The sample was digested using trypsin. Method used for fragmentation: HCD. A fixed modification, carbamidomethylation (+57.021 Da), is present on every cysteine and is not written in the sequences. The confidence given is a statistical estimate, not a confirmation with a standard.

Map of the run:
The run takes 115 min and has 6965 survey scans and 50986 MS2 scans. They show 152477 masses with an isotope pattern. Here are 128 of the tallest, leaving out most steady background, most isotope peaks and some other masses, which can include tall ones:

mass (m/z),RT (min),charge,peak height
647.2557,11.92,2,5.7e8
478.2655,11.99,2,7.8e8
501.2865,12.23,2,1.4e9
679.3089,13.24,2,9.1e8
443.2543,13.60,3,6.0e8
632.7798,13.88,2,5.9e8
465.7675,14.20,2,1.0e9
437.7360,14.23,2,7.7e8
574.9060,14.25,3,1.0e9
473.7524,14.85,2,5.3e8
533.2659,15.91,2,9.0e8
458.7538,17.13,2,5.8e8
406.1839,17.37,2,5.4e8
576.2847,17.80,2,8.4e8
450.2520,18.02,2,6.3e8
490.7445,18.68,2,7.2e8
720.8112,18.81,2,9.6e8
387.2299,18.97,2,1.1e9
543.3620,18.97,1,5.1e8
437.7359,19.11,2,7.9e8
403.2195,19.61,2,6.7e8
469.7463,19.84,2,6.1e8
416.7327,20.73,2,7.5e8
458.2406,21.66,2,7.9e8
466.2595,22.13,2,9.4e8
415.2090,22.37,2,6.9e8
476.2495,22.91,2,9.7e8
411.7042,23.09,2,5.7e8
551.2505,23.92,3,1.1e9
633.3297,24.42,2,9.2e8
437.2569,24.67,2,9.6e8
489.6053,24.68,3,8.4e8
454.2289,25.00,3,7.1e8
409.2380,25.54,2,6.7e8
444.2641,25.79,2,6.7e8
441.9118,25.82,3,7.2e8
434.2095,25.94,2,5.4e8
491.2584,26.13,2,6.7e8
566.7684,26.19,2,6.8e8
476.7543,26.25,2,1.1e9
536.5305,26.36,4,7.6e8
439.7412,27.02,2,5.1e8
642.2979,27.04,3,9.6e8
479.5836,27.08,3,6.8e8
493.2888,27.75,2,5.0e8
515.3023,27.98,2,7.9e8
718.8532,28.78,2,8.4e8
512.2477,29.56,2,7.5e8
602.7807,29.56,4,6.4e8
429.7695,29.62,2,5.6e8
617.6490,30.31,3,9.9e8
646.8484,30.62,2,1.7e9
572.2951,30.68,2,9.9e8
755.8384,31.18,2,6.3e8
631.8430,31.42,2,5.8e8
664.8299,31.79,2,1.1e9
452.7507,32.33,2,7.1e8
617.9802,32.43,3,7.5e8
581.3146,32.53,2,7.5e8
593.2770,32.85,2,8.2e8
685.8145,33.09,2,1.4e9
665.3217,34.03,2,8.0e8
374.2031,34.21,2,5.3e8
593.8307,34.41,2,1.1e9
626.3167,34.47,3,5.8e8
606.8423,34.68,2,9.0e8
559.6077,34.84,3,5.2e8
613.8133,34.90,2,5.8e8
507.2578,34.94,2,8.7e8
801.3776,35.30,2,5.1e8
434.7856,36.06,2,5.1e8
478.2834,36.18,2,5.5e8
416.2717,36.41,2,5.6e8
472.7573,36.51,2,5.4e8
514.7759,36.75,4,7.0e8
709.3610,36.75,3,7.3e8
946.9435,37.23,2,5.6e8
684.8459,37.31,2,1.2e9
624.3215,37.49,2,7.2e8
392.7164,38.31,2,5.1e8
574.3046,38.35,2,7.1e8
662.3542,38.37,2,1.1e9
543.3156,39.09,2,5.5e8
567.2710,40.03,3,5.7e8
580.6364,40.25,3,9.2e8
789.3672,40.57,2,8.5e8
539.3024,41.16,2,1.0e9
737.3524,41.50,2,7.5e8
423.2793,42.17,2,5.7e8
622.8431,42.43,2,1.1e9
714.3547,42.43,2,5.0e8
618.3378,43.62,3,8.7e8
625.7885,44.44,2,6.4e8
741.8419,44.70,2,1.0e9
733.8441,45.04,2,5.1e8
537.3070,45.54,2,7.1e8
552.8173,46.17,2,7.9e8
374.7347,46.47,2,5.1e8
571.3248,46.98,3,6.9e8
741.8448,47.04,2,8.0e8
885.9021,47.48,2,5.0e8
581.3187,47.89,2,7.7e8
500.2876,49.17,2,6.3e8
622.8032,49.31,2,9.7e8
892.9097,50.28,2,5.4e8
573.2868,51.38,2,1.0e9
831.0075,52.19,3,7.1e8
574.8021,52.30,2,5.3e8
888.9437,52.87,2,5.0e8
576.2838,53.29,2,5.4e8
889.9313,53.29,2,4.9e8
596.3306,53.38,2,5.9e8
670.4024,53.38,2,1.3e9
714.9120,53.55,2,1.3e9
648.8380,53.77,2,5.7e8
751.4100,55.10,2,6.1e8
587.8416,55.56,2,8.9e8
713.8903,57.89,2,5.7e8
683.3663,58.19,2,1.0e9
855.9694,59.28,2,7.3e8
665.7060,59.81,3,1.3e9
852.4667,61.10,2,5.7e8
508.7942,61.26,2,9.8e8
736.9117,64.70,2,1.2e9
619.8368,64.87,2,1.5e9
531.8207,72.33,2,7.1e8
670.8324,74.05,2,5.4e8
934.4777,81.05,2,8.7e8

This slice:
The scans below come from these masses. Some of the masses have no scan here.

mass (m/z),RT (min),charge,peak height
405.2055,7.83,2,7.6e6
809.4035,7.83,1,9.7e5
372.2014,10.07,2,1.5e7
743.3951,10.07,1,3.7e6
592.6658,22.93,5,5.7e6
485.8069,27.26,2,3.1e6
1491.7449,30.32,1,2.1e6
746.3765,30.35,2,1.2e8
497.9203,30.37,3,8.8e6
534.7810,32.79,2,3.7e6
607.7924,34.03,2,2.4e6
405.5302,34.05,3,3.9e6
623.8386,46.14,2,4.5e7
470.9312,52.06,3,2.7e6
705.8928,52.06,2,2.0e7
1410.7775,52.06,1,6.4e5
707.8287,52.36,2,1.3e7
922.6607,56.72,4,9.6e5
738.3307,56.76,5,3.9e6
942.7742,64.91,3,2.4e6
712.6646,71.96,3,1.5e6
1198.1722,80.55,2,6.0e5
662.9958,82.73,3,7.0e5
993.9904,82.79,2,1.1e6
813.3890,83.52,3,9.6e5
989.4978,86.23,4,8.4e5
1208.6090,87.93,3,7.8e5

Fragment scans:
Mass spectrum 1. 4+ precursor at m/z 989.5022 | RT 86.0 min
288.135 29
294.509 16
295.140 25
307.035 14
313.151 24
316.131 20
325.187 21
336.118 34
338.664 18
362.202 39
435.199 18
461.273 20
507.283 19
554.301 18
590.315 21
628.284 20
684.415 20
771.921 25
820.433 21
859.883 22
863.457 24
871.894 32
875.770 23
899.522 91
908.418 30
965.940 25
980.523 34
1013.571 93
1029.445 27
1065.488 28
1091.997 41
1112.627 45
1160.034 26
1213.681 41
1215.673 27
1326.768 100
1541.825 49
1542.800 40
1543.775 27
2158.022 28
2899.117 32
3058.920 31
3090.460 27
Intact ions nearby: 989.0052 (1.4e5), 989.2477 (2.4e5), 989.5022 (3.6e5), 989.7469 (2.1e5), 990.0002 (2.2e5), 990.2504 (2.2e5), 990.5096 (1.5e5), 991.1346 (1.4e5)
Peak identities:
362.202,y3
461.273,y4
590.315,y5
899.522,y8
1013.571,y9
507.283,y9^2
1112.627,y10
1213.681,y11
1326.768,y12
316.131,b2
628.284,b5
1029.445,b18^2
288.135,a2
295.140,int PSQ-H2O
313.151,int PSQ
325.187,int NPI
Hits:
#1 EWPSQPHEQTFTGEGFAQAVEGTIITVNPIVEVSQK isolated at M+1 (90%)

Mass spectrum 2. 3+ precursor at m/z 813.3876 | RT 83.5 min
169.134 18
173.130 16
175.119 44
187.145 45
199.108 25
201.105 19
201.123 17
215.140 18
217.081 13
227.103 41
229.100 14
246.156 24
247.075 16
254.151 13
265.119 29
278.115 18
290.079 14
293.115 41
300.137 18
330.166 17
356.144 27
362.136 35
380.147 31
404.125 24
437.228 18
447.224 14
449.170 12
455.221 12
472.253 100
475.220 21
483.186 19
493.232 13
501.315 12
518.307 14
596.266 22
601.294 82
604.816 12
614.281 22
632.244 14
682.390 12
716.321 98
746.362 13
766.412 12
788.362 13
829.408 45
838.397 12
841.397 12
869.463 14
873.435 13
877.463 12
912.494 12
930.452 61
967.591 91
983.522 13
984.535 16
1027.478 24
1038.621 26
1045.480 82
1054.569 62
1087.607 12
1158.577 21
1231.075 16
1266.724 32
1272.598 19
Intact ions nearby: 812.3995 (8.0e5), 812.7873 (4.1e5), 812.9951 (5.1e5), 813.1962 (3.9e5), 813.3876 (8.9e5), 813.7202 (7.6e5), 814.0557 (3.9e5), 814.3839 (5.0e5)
Peak identities:
175.119,y1
246.156,y2
472.253,y4
601.294,y5
716.321,y6
829.408,y7
930.452,y8
1045.480,y9
1158.577,y10
1272.598,y11
293.115,b2
380.147,b3
493.232,b4
877.463,b8
455.221,y4-NH3
1027.478,y9-H2O
362.136,b3-H2O
475.220,b4-H2O
746.362,b7-H2O
265.119,a2
173.130,int SI-CO
187.145,int TL-CO
199.108,int EP-CO
201.123,int SI
215.140,int TL
217.081,int ES
227.103,int EP
290.079,int CE
330.166,int ESI
356.144,int EPE
404.125,int CEN
Hits:
#1 YESIISALCENLDTLDEPEAR (99%)

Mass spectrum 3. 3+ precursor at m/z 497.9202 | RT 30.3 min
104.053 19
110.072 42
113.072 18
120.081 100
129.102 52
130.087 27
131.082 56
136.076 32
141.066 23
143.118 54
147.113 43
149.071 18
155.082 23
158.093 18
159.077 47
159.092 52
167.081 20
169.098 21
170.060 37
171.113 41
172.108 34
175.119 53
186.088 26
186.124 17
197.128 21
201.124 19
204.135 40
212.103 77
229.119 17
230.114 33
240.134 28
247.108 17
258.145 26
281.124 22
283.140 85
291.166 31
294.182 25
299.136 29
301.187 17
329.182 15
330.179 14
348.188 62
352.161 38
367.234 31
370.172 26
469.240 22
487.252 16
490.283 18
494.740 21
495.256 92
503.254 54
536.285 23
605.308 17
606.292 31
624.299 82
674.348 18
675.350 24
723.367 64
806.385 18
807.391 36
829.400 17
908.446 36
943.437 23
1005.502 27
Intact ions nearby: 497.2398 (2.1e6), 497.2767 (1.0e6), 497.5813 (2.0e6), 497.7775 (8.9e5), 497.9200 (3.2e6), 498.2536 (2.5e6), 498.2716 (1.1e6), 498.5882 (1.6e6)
Peak identities:
147.113,y1
204.135,y2
291.166,y3
348.188,y4
495.256,y5
624.299,y6
723.367,y7
908.446,y9
1005.502,y10
503.254,y10^2
159.077,b2
230.114,b3
329.182,b4
487.252,b6
129.102,y1-H2O
130.087,y1-NH3
186.124,y2-H2O
330.179,y4-H2O
606.292,y6-H2O
494.740,y10-NH3^2
141.066,b2-H2O
212.103,b3-H2O
469.240,b6-H2O
131.082,a2
301.187,a4
143.118,int AV-CO
155.082,int PG
158.093,int GQ-CO
169.098,int AP
171.113,int AV
186.088,int GQ
201.124,int VE-CO
229.119,int VE
240.134,int SAV-H2O
258.145,int SAV
283.140,int PGQ
120.081,imm. F
Hits:
#1 ASAVSAPGQVEFGSGK (99%)

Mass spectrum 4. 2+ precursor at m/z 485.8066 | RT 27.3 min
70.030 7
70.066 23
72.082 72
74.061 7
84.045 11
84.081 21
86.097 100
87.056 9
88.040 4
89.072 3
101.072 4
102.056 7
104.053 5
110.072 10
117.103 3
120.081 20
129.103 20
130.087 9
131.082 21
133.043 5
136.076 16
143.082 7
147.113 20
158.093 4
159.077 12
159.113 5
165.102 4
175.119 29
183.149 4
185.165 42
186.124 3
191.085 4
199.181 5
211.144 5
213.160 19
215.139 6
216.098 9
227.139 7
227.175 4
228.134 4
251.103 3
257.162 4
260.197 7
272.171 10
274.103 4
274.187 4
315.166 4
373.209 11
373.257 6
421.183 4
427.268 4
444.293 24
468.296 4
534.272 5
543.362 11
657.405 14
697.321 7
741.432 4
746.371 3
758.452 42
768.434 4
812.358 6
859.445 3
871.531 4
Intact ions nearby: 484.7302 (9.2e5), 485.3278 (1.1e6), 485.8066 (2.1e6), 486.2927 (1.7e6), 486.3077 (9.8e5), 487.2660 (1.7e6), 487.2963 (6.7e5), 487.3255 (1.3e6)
Peak identities:
175.119,y1
274.187,y2
373.257,y3
444.293,y4
543.362,y5
657.405,y6
758.452,y7
871.531,y8
213.160,b2
158.093,y1-NH3
257.162,y2-NH3
427.268,y4-NH3
741.432,y7-NH3
185.165,a2
215.139,int LT
216.098,int TN
315.166,int TNV
72.082,imm. V
74.061,imm. T
86.097,imm. L/I
87.056,imm. N
Hits:
#1 VLTNVAVVR (99%)

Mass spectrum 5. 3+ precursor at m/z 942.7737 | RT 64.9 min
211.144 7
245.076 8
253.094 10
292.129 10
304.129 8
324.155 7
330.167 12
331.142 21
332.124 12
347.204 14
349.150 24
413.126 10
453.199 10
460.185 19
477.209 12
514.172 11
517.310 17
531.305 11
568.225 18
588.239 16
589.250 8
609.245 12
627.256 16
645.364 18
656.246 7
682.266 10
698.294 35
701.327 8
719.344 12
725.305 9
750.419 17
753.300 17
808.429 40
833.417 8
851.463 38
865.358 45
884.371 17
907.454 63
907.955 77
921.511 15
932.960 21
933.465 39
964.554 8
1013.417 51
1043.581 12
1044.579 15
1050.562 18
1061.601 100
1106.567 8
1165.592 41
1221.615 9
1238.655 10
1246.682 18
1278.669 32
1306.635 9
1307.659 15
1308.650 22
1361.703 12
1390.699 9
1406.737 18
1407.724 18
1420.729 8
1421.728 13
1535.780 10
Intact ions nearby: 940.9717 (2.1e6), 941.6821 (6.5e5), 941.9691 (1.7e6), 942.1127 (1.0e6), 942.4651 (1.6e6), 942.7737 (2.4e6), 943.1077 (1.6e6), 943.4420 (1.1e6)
Peak identities:
347.204,y5^2
750.419,y6
851.463,y7
964.554,y8
1061.601,y9
531.305,y9^2
1246.682,y12
1361.703,y13
907.454,y17^2
253.094,b2
413.126,b3
514.172,b4
627.256,b5
698.294,b6
884.371,b7
1013.417,b8
1044.579,y9-NH3
609.245,b5-H2O
324.155,int EPP
453.199,int EPPE
568.225,int PPEED
645.364,int PITGYI
907.955,y17^2 M+1
Hits:
#1 DHCTLAWEPPEEDGGAPITGYIIER (99%)
Further peaks fit a co-eluting peptide: QGYQQLDEIYQGLTAR [z=2] - b3 349.150, b4 477.209, y5 517.310, y7 808.429, y8 921.511, y9 1050.562, y10 1165.592, y11 1278.669, y12 1406.737

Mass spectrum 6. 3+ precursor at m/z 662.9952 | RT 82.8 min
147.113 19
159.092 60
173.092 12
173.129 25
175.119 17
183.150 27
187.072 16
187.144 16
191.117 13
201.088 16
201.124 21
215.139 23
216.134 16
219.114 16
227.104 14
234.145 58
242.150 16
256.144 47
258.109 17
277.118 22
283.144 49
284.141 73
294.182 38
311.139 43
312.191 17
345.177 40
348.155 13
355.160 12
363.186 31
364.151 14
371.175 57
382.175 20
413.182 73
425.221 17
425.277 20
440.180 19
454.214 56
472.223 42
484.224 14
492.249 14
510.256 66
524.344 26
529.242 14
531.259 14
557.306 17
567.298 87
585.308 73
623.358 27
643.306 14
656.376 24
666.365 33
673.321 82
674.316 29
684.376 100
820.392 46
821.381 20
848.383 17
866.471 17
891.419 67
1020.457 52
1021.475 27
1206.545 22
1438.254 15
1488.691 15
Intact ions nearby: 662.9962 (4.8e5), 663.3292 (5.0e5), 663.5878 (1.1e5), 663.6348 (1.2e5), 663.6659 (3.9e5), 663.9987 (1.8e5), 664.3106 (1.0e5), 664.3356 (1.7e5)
Peak identities:
147.113,y1
234.145,y2
363.186,y3
510.256,y4
673.321,y5
820.392,y6
891.419,y7
1206.545,y9
371.175,b3
472.223,b4
585.308,b5
684.376,b6
216.134,y2-H2O
345.177,y3-H2O
173.092,y3-H2O^2
492.249,y4-H2O
643.306,y10-H2O^2
454.214,b4-H2O
567.298,b5-H2O
666.365,b6-H2O
187.144,int IT-CO
191.117,int AF-CO
201.088,int EA
215.139,int IT
219.114,int AF
256.144,int PW-CO
277.118,int FE
283.144,int FY-CO
284.141,int PW
294.182,int PIT-H2O
311.139,int FY
312.191,int PIT
348.155,int EAF
364.151,int FES
382.175,int AFY
413.182,int PWE
425.277,int PITI
440.180,int YFE
524.344,int PITIV
529.242,int AFYF
159.092,imm. W
Hits:
#1 CPITIVPWEAFYFESK (99%)

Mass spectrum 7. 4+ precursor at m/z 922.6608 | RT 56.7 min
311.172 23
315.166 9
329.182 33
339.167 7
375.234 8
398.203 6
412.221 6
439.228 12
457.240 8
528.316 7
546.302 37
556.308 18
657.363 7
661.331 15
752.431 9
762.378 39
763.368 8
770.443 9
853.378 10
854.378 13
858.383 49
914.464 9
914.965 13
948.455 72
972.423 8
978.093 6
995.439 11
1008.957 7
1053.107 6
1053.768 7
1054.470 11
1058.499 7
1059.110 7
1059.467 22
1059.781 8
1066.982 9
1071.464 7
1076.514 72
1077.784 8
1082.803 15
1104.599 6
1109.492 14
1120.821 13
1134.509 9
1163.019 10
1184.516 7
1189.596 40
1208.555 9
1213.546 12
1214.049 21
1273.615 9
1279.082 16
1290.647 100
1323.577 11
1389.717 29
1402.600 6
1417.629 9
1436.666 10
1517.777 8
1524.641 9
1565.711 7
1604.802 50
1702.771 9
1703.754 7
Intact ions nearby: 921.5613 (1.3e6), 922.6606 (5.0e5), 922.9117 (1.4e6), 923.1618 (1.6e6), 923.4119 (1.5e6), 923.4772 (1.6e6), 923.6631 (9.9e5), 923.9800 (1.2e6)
Peak identities:
858.383,y6
995.439,y7
1109.492,y8
1208.555,y9
1323.577,y10
1436.666,y11
1565.711,y12
1702.771,y13
1134.509,y18^2
1163.019,y19^2
1213.546,y20^2
1279.082,y21^2
1059.110,y26^3
1082.803,y27^3
329.182,b3
311.172,b3-H2O
1402.600,b13-H2O
1214.049,y20^2 M+1
Hits:
#1 ISQLAEDENMMTGHDEALHEIDVNHPYYMER (99%)
Further peaks fit a co-eluting peptide: LQSQVTLQWTDGNTVR [z=2] - y3 375.234, b4 457.240, y5 546.302, b5 556.308, b6 657.363, y6 661.331, y7 762.378, b7 770.443, y8 948.455, y9 1076.514, y10 1189.596, y11 1290.647, y12 1389.717, y13 1517.777, y14 1604.802

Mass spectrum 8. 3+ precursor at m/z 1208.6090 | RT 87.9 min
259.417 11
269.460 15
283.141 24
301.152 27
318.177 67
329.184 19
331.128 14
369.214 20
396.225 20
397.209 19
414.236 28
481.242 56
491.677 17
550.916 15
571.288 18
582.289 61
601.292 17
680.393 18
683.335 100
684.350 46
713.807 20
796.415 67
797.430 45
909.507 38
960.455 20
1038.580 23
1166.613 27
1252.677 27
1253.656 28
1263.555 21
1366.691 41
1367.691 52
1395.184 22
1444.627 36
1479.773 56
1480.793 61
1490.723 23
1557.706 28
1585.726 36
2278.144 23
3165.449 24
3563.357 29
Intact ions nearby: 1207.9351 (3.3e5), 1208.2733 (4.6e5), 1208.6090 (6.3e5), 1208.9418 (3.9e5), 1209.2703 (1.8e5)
Peak identities:
318.177,y3
481.242,y4
582.289,y5
683.335,y6
796.415,y7
909.507,y8
1366.691,y12
1479.773,y13
301.152,b3
414.236,b4
1444.627,b14
1557.706,b15
283.141,b3-H2O
396.225,b4-H2O
397.209,b4-NH3
601.292,b6-NH3
960.455,b10-H2O
1263.555,b13-H2O
329.184,int LSQ
1367.691,y12 M+1
Hits:
#1 QTAIFGGDSTDSTYIGSLSQILNSQQILTTYGNK isolated at M+2 (80%)
#2 anything else (20%)

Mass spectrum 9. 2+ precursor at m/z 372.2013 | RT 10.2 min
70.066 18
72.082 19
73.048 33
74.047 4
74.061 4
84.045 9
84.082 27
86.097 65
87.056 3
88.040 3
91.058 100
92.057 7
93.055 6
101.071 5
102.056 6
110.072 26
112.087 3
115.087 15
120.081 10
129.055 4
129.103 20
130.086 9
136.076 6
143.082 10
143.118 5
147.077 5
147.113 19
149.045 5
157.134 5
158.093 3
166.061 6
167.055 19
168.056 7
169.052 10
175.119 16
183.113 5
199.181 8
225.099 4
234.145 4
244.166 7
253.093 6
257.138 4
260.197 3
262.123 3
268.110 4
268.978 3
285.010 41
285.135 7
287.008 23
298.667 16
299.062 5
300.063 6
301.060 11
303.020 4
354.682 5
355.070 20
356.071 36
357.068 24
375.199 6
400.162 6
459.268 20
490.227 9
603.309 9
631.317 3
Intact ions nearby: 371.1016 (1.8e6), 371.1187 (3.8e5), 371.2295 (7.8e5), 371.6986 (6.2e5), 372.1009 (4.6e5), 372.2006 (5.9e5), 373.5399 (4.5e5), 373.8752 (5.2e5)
Peak identities:
175.119,y1
459.268,y5
298.667,y6^2
285.135,b2
158.093,y1-NH3
257.138,a2
86.097,imm. L/I
110.072,imm. H
112.087,imm. R-NH3
120.081,imm. F
Hits:
#1 FHGGIGR (90%)

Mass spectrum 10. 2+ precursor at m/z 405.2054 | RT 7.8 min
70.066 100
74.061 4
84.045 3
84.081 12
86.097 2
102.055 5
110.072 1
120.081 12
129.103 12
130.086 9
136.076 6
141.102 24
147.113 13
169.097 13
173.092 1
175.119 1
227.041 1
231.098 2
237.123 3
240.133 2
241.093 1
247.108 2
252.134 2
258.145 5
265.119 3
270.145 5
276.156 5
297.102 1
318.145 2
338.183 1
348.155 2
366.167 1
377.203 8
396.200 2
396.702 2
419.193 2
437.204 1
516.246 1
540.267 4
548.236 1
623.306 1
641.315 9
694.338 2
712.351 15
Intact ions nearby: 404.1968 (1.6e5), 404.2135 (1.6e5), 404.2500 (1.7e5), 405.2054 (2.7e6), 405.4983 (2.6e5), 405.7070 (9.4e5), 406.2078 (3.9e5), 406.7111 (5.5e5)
Peak identities:
147.113,y1
276.156,y2
377.203,y3
540.267,y4
641.315,y5
712.351,y6
169.097,b2
270.145,b3
129.103,y1-H2O
130.086,y1-NH3
258.145,y2-H2O
623.306,y5-H2O
694.338,y6-H2O
252.134,b3-H2O
516.246,b5-H2O
141.102,a2
396.200,prec-H2O^2
173.092,int AT
231.098,int TE
237.123,int TY-CO
247.108,int TY-H2O
265.119,int TY
348.155,int TYT-H2O
366.167,int TYT
437.204,int ATYT
70.066,imm. P
74.061,imm. T
84.045,imm. E-H2O
84.081,imm. K-NH3
102.055,imm. E
136.076,imm. Y
Hits:
#1 PATYTEK (99%)

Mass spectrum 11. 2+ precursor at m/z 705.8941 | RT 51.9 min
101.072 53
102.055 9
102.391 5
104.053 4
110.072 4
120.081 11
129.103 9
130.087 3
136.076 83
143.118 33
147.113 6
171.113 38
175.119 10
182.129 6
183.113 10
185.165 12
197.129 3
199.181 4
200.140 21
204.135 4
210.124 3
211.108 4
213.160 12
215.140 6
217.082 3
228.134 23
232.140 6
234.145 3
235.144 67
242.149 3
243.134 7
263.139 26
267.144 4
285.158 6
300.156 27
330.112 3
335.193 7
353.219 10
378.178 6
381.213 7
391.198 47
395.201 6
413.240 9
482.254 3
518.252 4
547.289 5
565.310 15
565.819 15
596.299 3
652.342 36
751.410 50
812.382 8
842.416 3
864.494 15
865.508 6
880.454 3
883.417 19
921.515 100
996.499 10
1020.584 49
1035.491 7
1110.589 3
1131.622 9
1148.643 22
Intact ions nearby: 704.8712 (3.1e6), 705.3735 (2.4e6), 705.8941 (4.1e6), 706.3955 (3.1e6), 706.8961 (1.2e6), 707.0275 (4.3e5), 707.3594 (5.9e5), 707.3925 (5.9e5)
Peak identities:
175.119,y1
232.140,y2
395.201,y3
565.310,y5
652.342,y6
751.410,y7
864.494,y8
921.515,y9
1020.584,y10
1148.643,y11
263.139,b2
391.198,b3
547.289,b5
378.178,y3-NH3
1131.622,y11-NH3
565.819,y11-H2O^2
235.144,a2
185.165,int IV-CO
200.140,int VQ-CO
213.160,int IV
228.134,int VQ
285.158,int QVG
101.072,imm. Q
136.076,imm. Y
Hits:
#1 YVQVGIVSGLYGR (99%)
Further peaks fit a co-eluting peptide: GLELIASENFTSK [z=2] - y1 147.113, b2 171.113, y2 234.145, b3 300.156, y3 335.193, b4 413.240, y7 812.382, y8 883.417, y9 996.499

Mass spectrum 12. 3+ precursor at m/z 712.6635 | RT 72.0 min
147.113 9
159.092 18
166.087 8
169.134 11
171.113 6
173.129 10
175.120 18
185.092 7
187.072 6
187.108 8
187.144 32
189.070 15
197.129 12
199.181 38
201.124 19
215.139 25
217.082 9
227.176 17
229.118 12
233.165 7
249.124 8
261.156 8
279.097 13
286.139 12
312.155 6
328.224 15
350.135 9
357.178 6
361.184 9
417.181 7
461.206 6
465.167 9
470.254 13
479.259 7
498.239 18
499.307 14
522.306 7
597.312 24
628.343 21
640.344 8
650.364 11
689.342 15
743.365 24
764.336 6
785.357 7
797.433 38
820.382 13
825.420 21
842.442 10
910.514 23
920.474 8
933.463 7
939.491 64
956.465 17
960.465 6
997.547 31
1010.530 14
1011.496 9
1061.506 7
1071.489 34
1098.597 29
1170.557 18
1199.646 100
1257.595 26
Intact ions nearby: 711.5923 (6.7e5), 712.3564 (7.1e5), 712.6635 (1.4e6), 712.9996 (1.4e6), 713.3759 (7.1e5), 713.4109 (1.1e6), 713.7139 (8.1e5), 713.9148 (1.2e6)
Peak identities:
175.120,y1
361.184,y3
498.239,y4
597.312,y5
825.420,y7
956.465,y8
1071.489,y9
1170.557,y10
1257.595,y11
743.365,y13^2
189.070,b2
417.181,b4
286.139,int GID
350.135,int DAY
357.178,int GIDA
Hits:
#1 MGIDAYDLSVDMLDVHADR (99%)

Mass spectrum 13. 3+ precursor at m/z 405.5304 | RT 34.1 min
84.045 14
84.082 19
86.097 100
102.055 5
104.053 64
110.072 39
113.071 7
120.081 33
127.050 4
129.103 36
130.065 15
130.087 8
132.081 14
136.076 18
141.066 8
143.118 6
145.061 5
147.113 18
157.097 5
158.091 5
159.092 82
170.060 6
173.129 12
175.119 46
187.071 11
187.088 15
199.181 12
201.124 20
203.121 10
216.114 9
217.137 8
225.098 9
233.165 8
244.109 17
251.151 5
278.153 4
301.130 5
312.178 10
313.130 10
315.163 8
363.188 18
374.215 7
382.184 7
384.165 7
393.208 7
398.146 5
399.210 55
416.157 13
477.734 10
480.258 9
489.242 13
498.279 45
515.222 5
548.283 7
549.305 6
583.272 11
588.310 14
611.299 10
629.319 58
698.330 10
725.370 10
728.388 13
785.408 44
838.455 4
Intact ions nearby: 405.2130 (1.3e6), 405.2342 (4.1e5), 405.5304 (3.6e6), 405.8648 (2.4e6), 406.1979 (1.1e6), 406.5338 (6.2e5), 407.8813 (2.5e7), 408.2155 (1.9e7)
Peak identities:
175.119,y1
312.178,y2
399.210,y3
498.279,y4
629.319,y5
315.163,y5^2
728.388,y6
785.408,y7
393.208,y7^2
187.071,b2
158.091,y1-NH3
382.184,y3-NH3
477.734,y8-NH3^2
129.103,int GV-CO
157.097,int GV
216.114,int GW-CO
225.098,int SH
244.109,int GW
301.130,int GWG
416.157,int N[Deamidated]GWG
104.053,imm. M
110.072,imm. H
159.092,imm. W
Hits:
#1 AN[Deamidated]GWGVMVSHR (98%)

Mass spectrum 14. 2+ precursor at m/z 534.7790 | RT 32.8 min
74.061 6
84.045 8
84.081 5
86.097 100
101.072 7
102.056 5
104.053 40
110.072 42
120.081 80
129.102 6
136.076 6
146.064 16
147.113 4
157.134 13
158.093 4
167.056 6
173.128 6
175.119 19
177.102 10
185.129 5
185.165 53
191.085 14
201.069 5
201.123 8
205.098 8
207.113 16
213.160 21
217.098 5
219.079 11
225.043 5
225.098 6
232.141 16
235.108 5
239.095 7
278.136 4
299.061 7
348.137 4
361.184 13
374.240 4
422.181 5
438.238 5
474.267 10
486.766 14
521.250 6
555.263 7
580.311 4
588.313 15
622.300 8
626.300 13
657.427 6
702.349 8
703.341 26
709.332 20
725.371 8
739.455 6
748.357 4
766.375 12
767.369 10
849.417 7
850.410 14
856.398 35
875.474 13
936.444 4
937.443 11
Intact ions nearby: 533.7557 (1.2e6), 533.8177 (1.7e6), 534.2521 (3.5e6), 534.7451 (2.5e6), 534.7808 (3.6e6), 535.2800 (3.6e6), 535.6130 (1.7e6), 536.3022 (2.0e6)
Peak identities:
175.119,y1
422.181,y3
521.250,y4
622.300,y5
709.332,y6
856.398,y7
213.160,b2
158.093,y1-NH3
185.165,a2
173.128,int TV-CO
201.123,int TV
207.113,int FS-CO
217.098,int FS-H2O
235.108,int FS
74.061,imm. T
86.097,imm. L/I
120.081,imm. F
Hits:
#1 LVFSTVCSR (99%)

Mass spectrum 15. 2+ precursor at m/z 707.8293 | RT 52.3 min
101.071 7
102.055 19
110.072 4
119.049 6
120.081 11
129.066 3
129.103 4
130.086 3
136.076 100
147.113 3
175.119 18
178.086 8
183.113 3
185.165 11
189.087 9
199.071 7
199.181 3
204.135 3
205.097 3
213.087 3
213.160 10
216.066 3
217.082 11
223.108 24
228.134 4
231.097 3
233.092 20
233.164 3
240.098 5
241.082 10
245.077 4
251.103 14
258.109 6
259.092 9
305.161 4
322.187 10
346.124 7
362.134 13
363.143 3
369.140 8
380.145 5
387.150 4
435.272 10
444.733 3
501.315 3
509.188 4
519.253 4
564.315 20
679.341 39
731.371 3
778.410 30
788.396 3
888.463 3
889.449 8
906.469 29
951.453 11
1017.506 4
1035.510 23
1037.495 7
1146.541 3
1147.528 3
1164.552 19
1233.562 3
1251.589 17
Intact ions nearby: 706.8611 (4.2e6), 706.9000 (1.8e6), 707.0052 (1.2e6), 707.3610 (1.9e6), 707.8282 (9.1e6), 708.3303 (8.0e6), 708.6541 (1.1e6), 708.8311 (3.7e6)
Peak identities:
175.119,y1
322.187,y2
435.272,y3
564.315,y4
679.341,y5
778.410,y6
906.469,y7
1035.510,y8
1164.552,y9
1251.589,y10
251.103,b2
380.145,b3
509.188,b4
305.161,y2-NH3
888.463,y7-H2O
889.449,y7-NH3
444.733,y7-H2O^2
1017.506,y8-H2O
1146.541,y9-H2O
1147.528,y9-NH3
233.092,b2-H2O
362.134,b3-H2O
223.108,a2
189.087,int SE-CO
199.071,int SE-H2O
217.082,int SE
228.134,int QV
231.097,int EE-CO
240.098,int EQ-H2O
241.082,int EE-H2O
245.077,int DE
258.109,int EQ
259.092,int EE
346.124,int SEE
369.140,int EEQ-H2O
387.150,int EEQ
101.071,imm. Q
102.055,imm. E
120.081,imm. F
136.076,imm. Y
Hits:
#1 YSEEQVDELFR (99%)

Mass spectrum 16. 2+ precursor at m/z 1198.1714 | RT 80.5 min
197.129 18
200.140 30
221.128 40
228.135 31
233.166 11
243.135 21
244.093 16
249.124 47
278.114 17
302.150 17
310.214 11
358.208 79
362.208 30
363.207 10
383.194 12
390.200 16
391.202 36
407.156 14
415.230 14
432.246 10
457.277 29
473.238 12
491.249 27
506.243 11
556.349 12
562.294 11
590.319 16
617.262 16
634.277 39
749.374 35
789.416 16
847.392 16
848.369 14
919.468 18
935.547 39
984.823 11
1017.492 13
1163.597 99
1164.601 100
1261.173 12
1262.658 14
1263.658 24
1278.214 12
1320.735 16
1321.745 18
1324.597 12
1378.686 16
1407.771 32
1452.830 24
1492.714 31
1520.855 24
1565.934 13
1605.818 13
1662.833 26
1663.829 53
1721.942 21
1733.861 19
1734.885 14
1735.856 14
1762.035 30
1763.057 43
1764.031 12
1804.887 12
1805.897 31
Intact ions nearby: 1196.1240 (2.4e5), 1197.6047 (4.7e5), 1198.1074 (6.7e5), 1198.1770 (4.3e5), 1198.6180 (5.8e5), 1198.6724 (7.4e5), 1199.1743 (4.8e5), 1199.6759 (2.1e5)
Peak identities:
358.208,y3
457.277,y4
556.349,y5
1452.830,y14
1565.934,y15
1762.035,y17
228.135,b2
391.202,b3
634.277,b5
617.262,b5-NH3
200.140,a2
363.207,a3
310.214,int PVI
407.156,int YNE
Hits:
#1 NLYNEPVIATVDGLNLIVVPNK (90%)
Further peaks fit a co-eluting peptide: TFLEVAAGIDDVPFGISTEDAVK [z=2] - b2 249.124, b3 362.208, y4 432.246, b4 491.249, b5 590.319, b8 789.416, y9 919.468, y11 1163.597, y12 1262.658, y14 1492.714, y16 1662.833, y17 1733.861, y18 1804.887

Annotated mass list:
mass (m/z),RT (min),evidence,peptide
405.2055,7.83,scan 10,PATYTEK
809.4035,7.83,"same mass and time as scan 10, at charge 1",PATYTEK
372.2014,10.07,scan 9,FHGGIGR
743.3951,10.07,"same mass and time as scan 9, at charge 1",FHGGIGR
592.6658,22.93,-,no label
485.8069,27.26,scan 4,VLTNVAVVR
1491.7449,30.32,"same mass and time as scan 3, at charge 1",ASAVSAPGQVEFGSGK
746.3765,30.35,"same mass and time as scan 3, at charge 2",ASAVSAPGQVEFGSGK
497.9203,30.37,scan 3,ASAVSAPGQVEFGSGK
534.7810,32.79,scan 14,LVFSTVCSR
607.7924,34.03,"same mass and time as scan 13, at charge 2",AN[Deamidated]GWGVMVSHR
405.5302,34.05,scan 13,AN[Deamidated]GWGVMVSHR
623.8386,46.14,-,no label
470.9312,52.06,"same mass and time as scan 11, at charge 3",YVQVGIVSGLYGR
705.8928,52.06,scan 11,YVQVGIVSGLYGR
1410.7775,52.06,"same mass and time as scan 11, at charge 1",YVQVGIVSGLYGR
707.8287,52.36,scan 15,YSEEQVDELFR
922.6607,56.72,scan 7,ISQLAEDENMMTGHDEALHEIDVNHPYYMER
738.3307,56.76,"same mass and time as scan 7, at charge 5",ISQLAEDENMMTGHDEALHEIDVNHPYYMER
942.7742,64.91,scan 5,DHCTLAWEPPEEDGGAPITGYIIER
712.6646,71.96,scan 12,MGIDAYDLSVDMLDVHADR
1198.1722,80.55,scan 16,NLYNEPVIATVDGLNLIVVPNK
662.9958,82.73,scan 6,CPITIVPWEAFYFESK
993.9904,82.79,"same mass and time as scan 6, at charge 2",CPITIVPWEAFYFESK
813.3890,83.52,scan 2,YESIISALCENLDTLDEPEAR
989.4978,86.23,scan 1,EWPSQPHEQTFTGEGFAQAVEGTIITVNPIVEVSQK isolated at M+1
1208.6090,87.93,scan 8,QTAIFGGDSTDSTYIGSLSQILNSQQILTTYGNK isolated at M+2 (uncertain)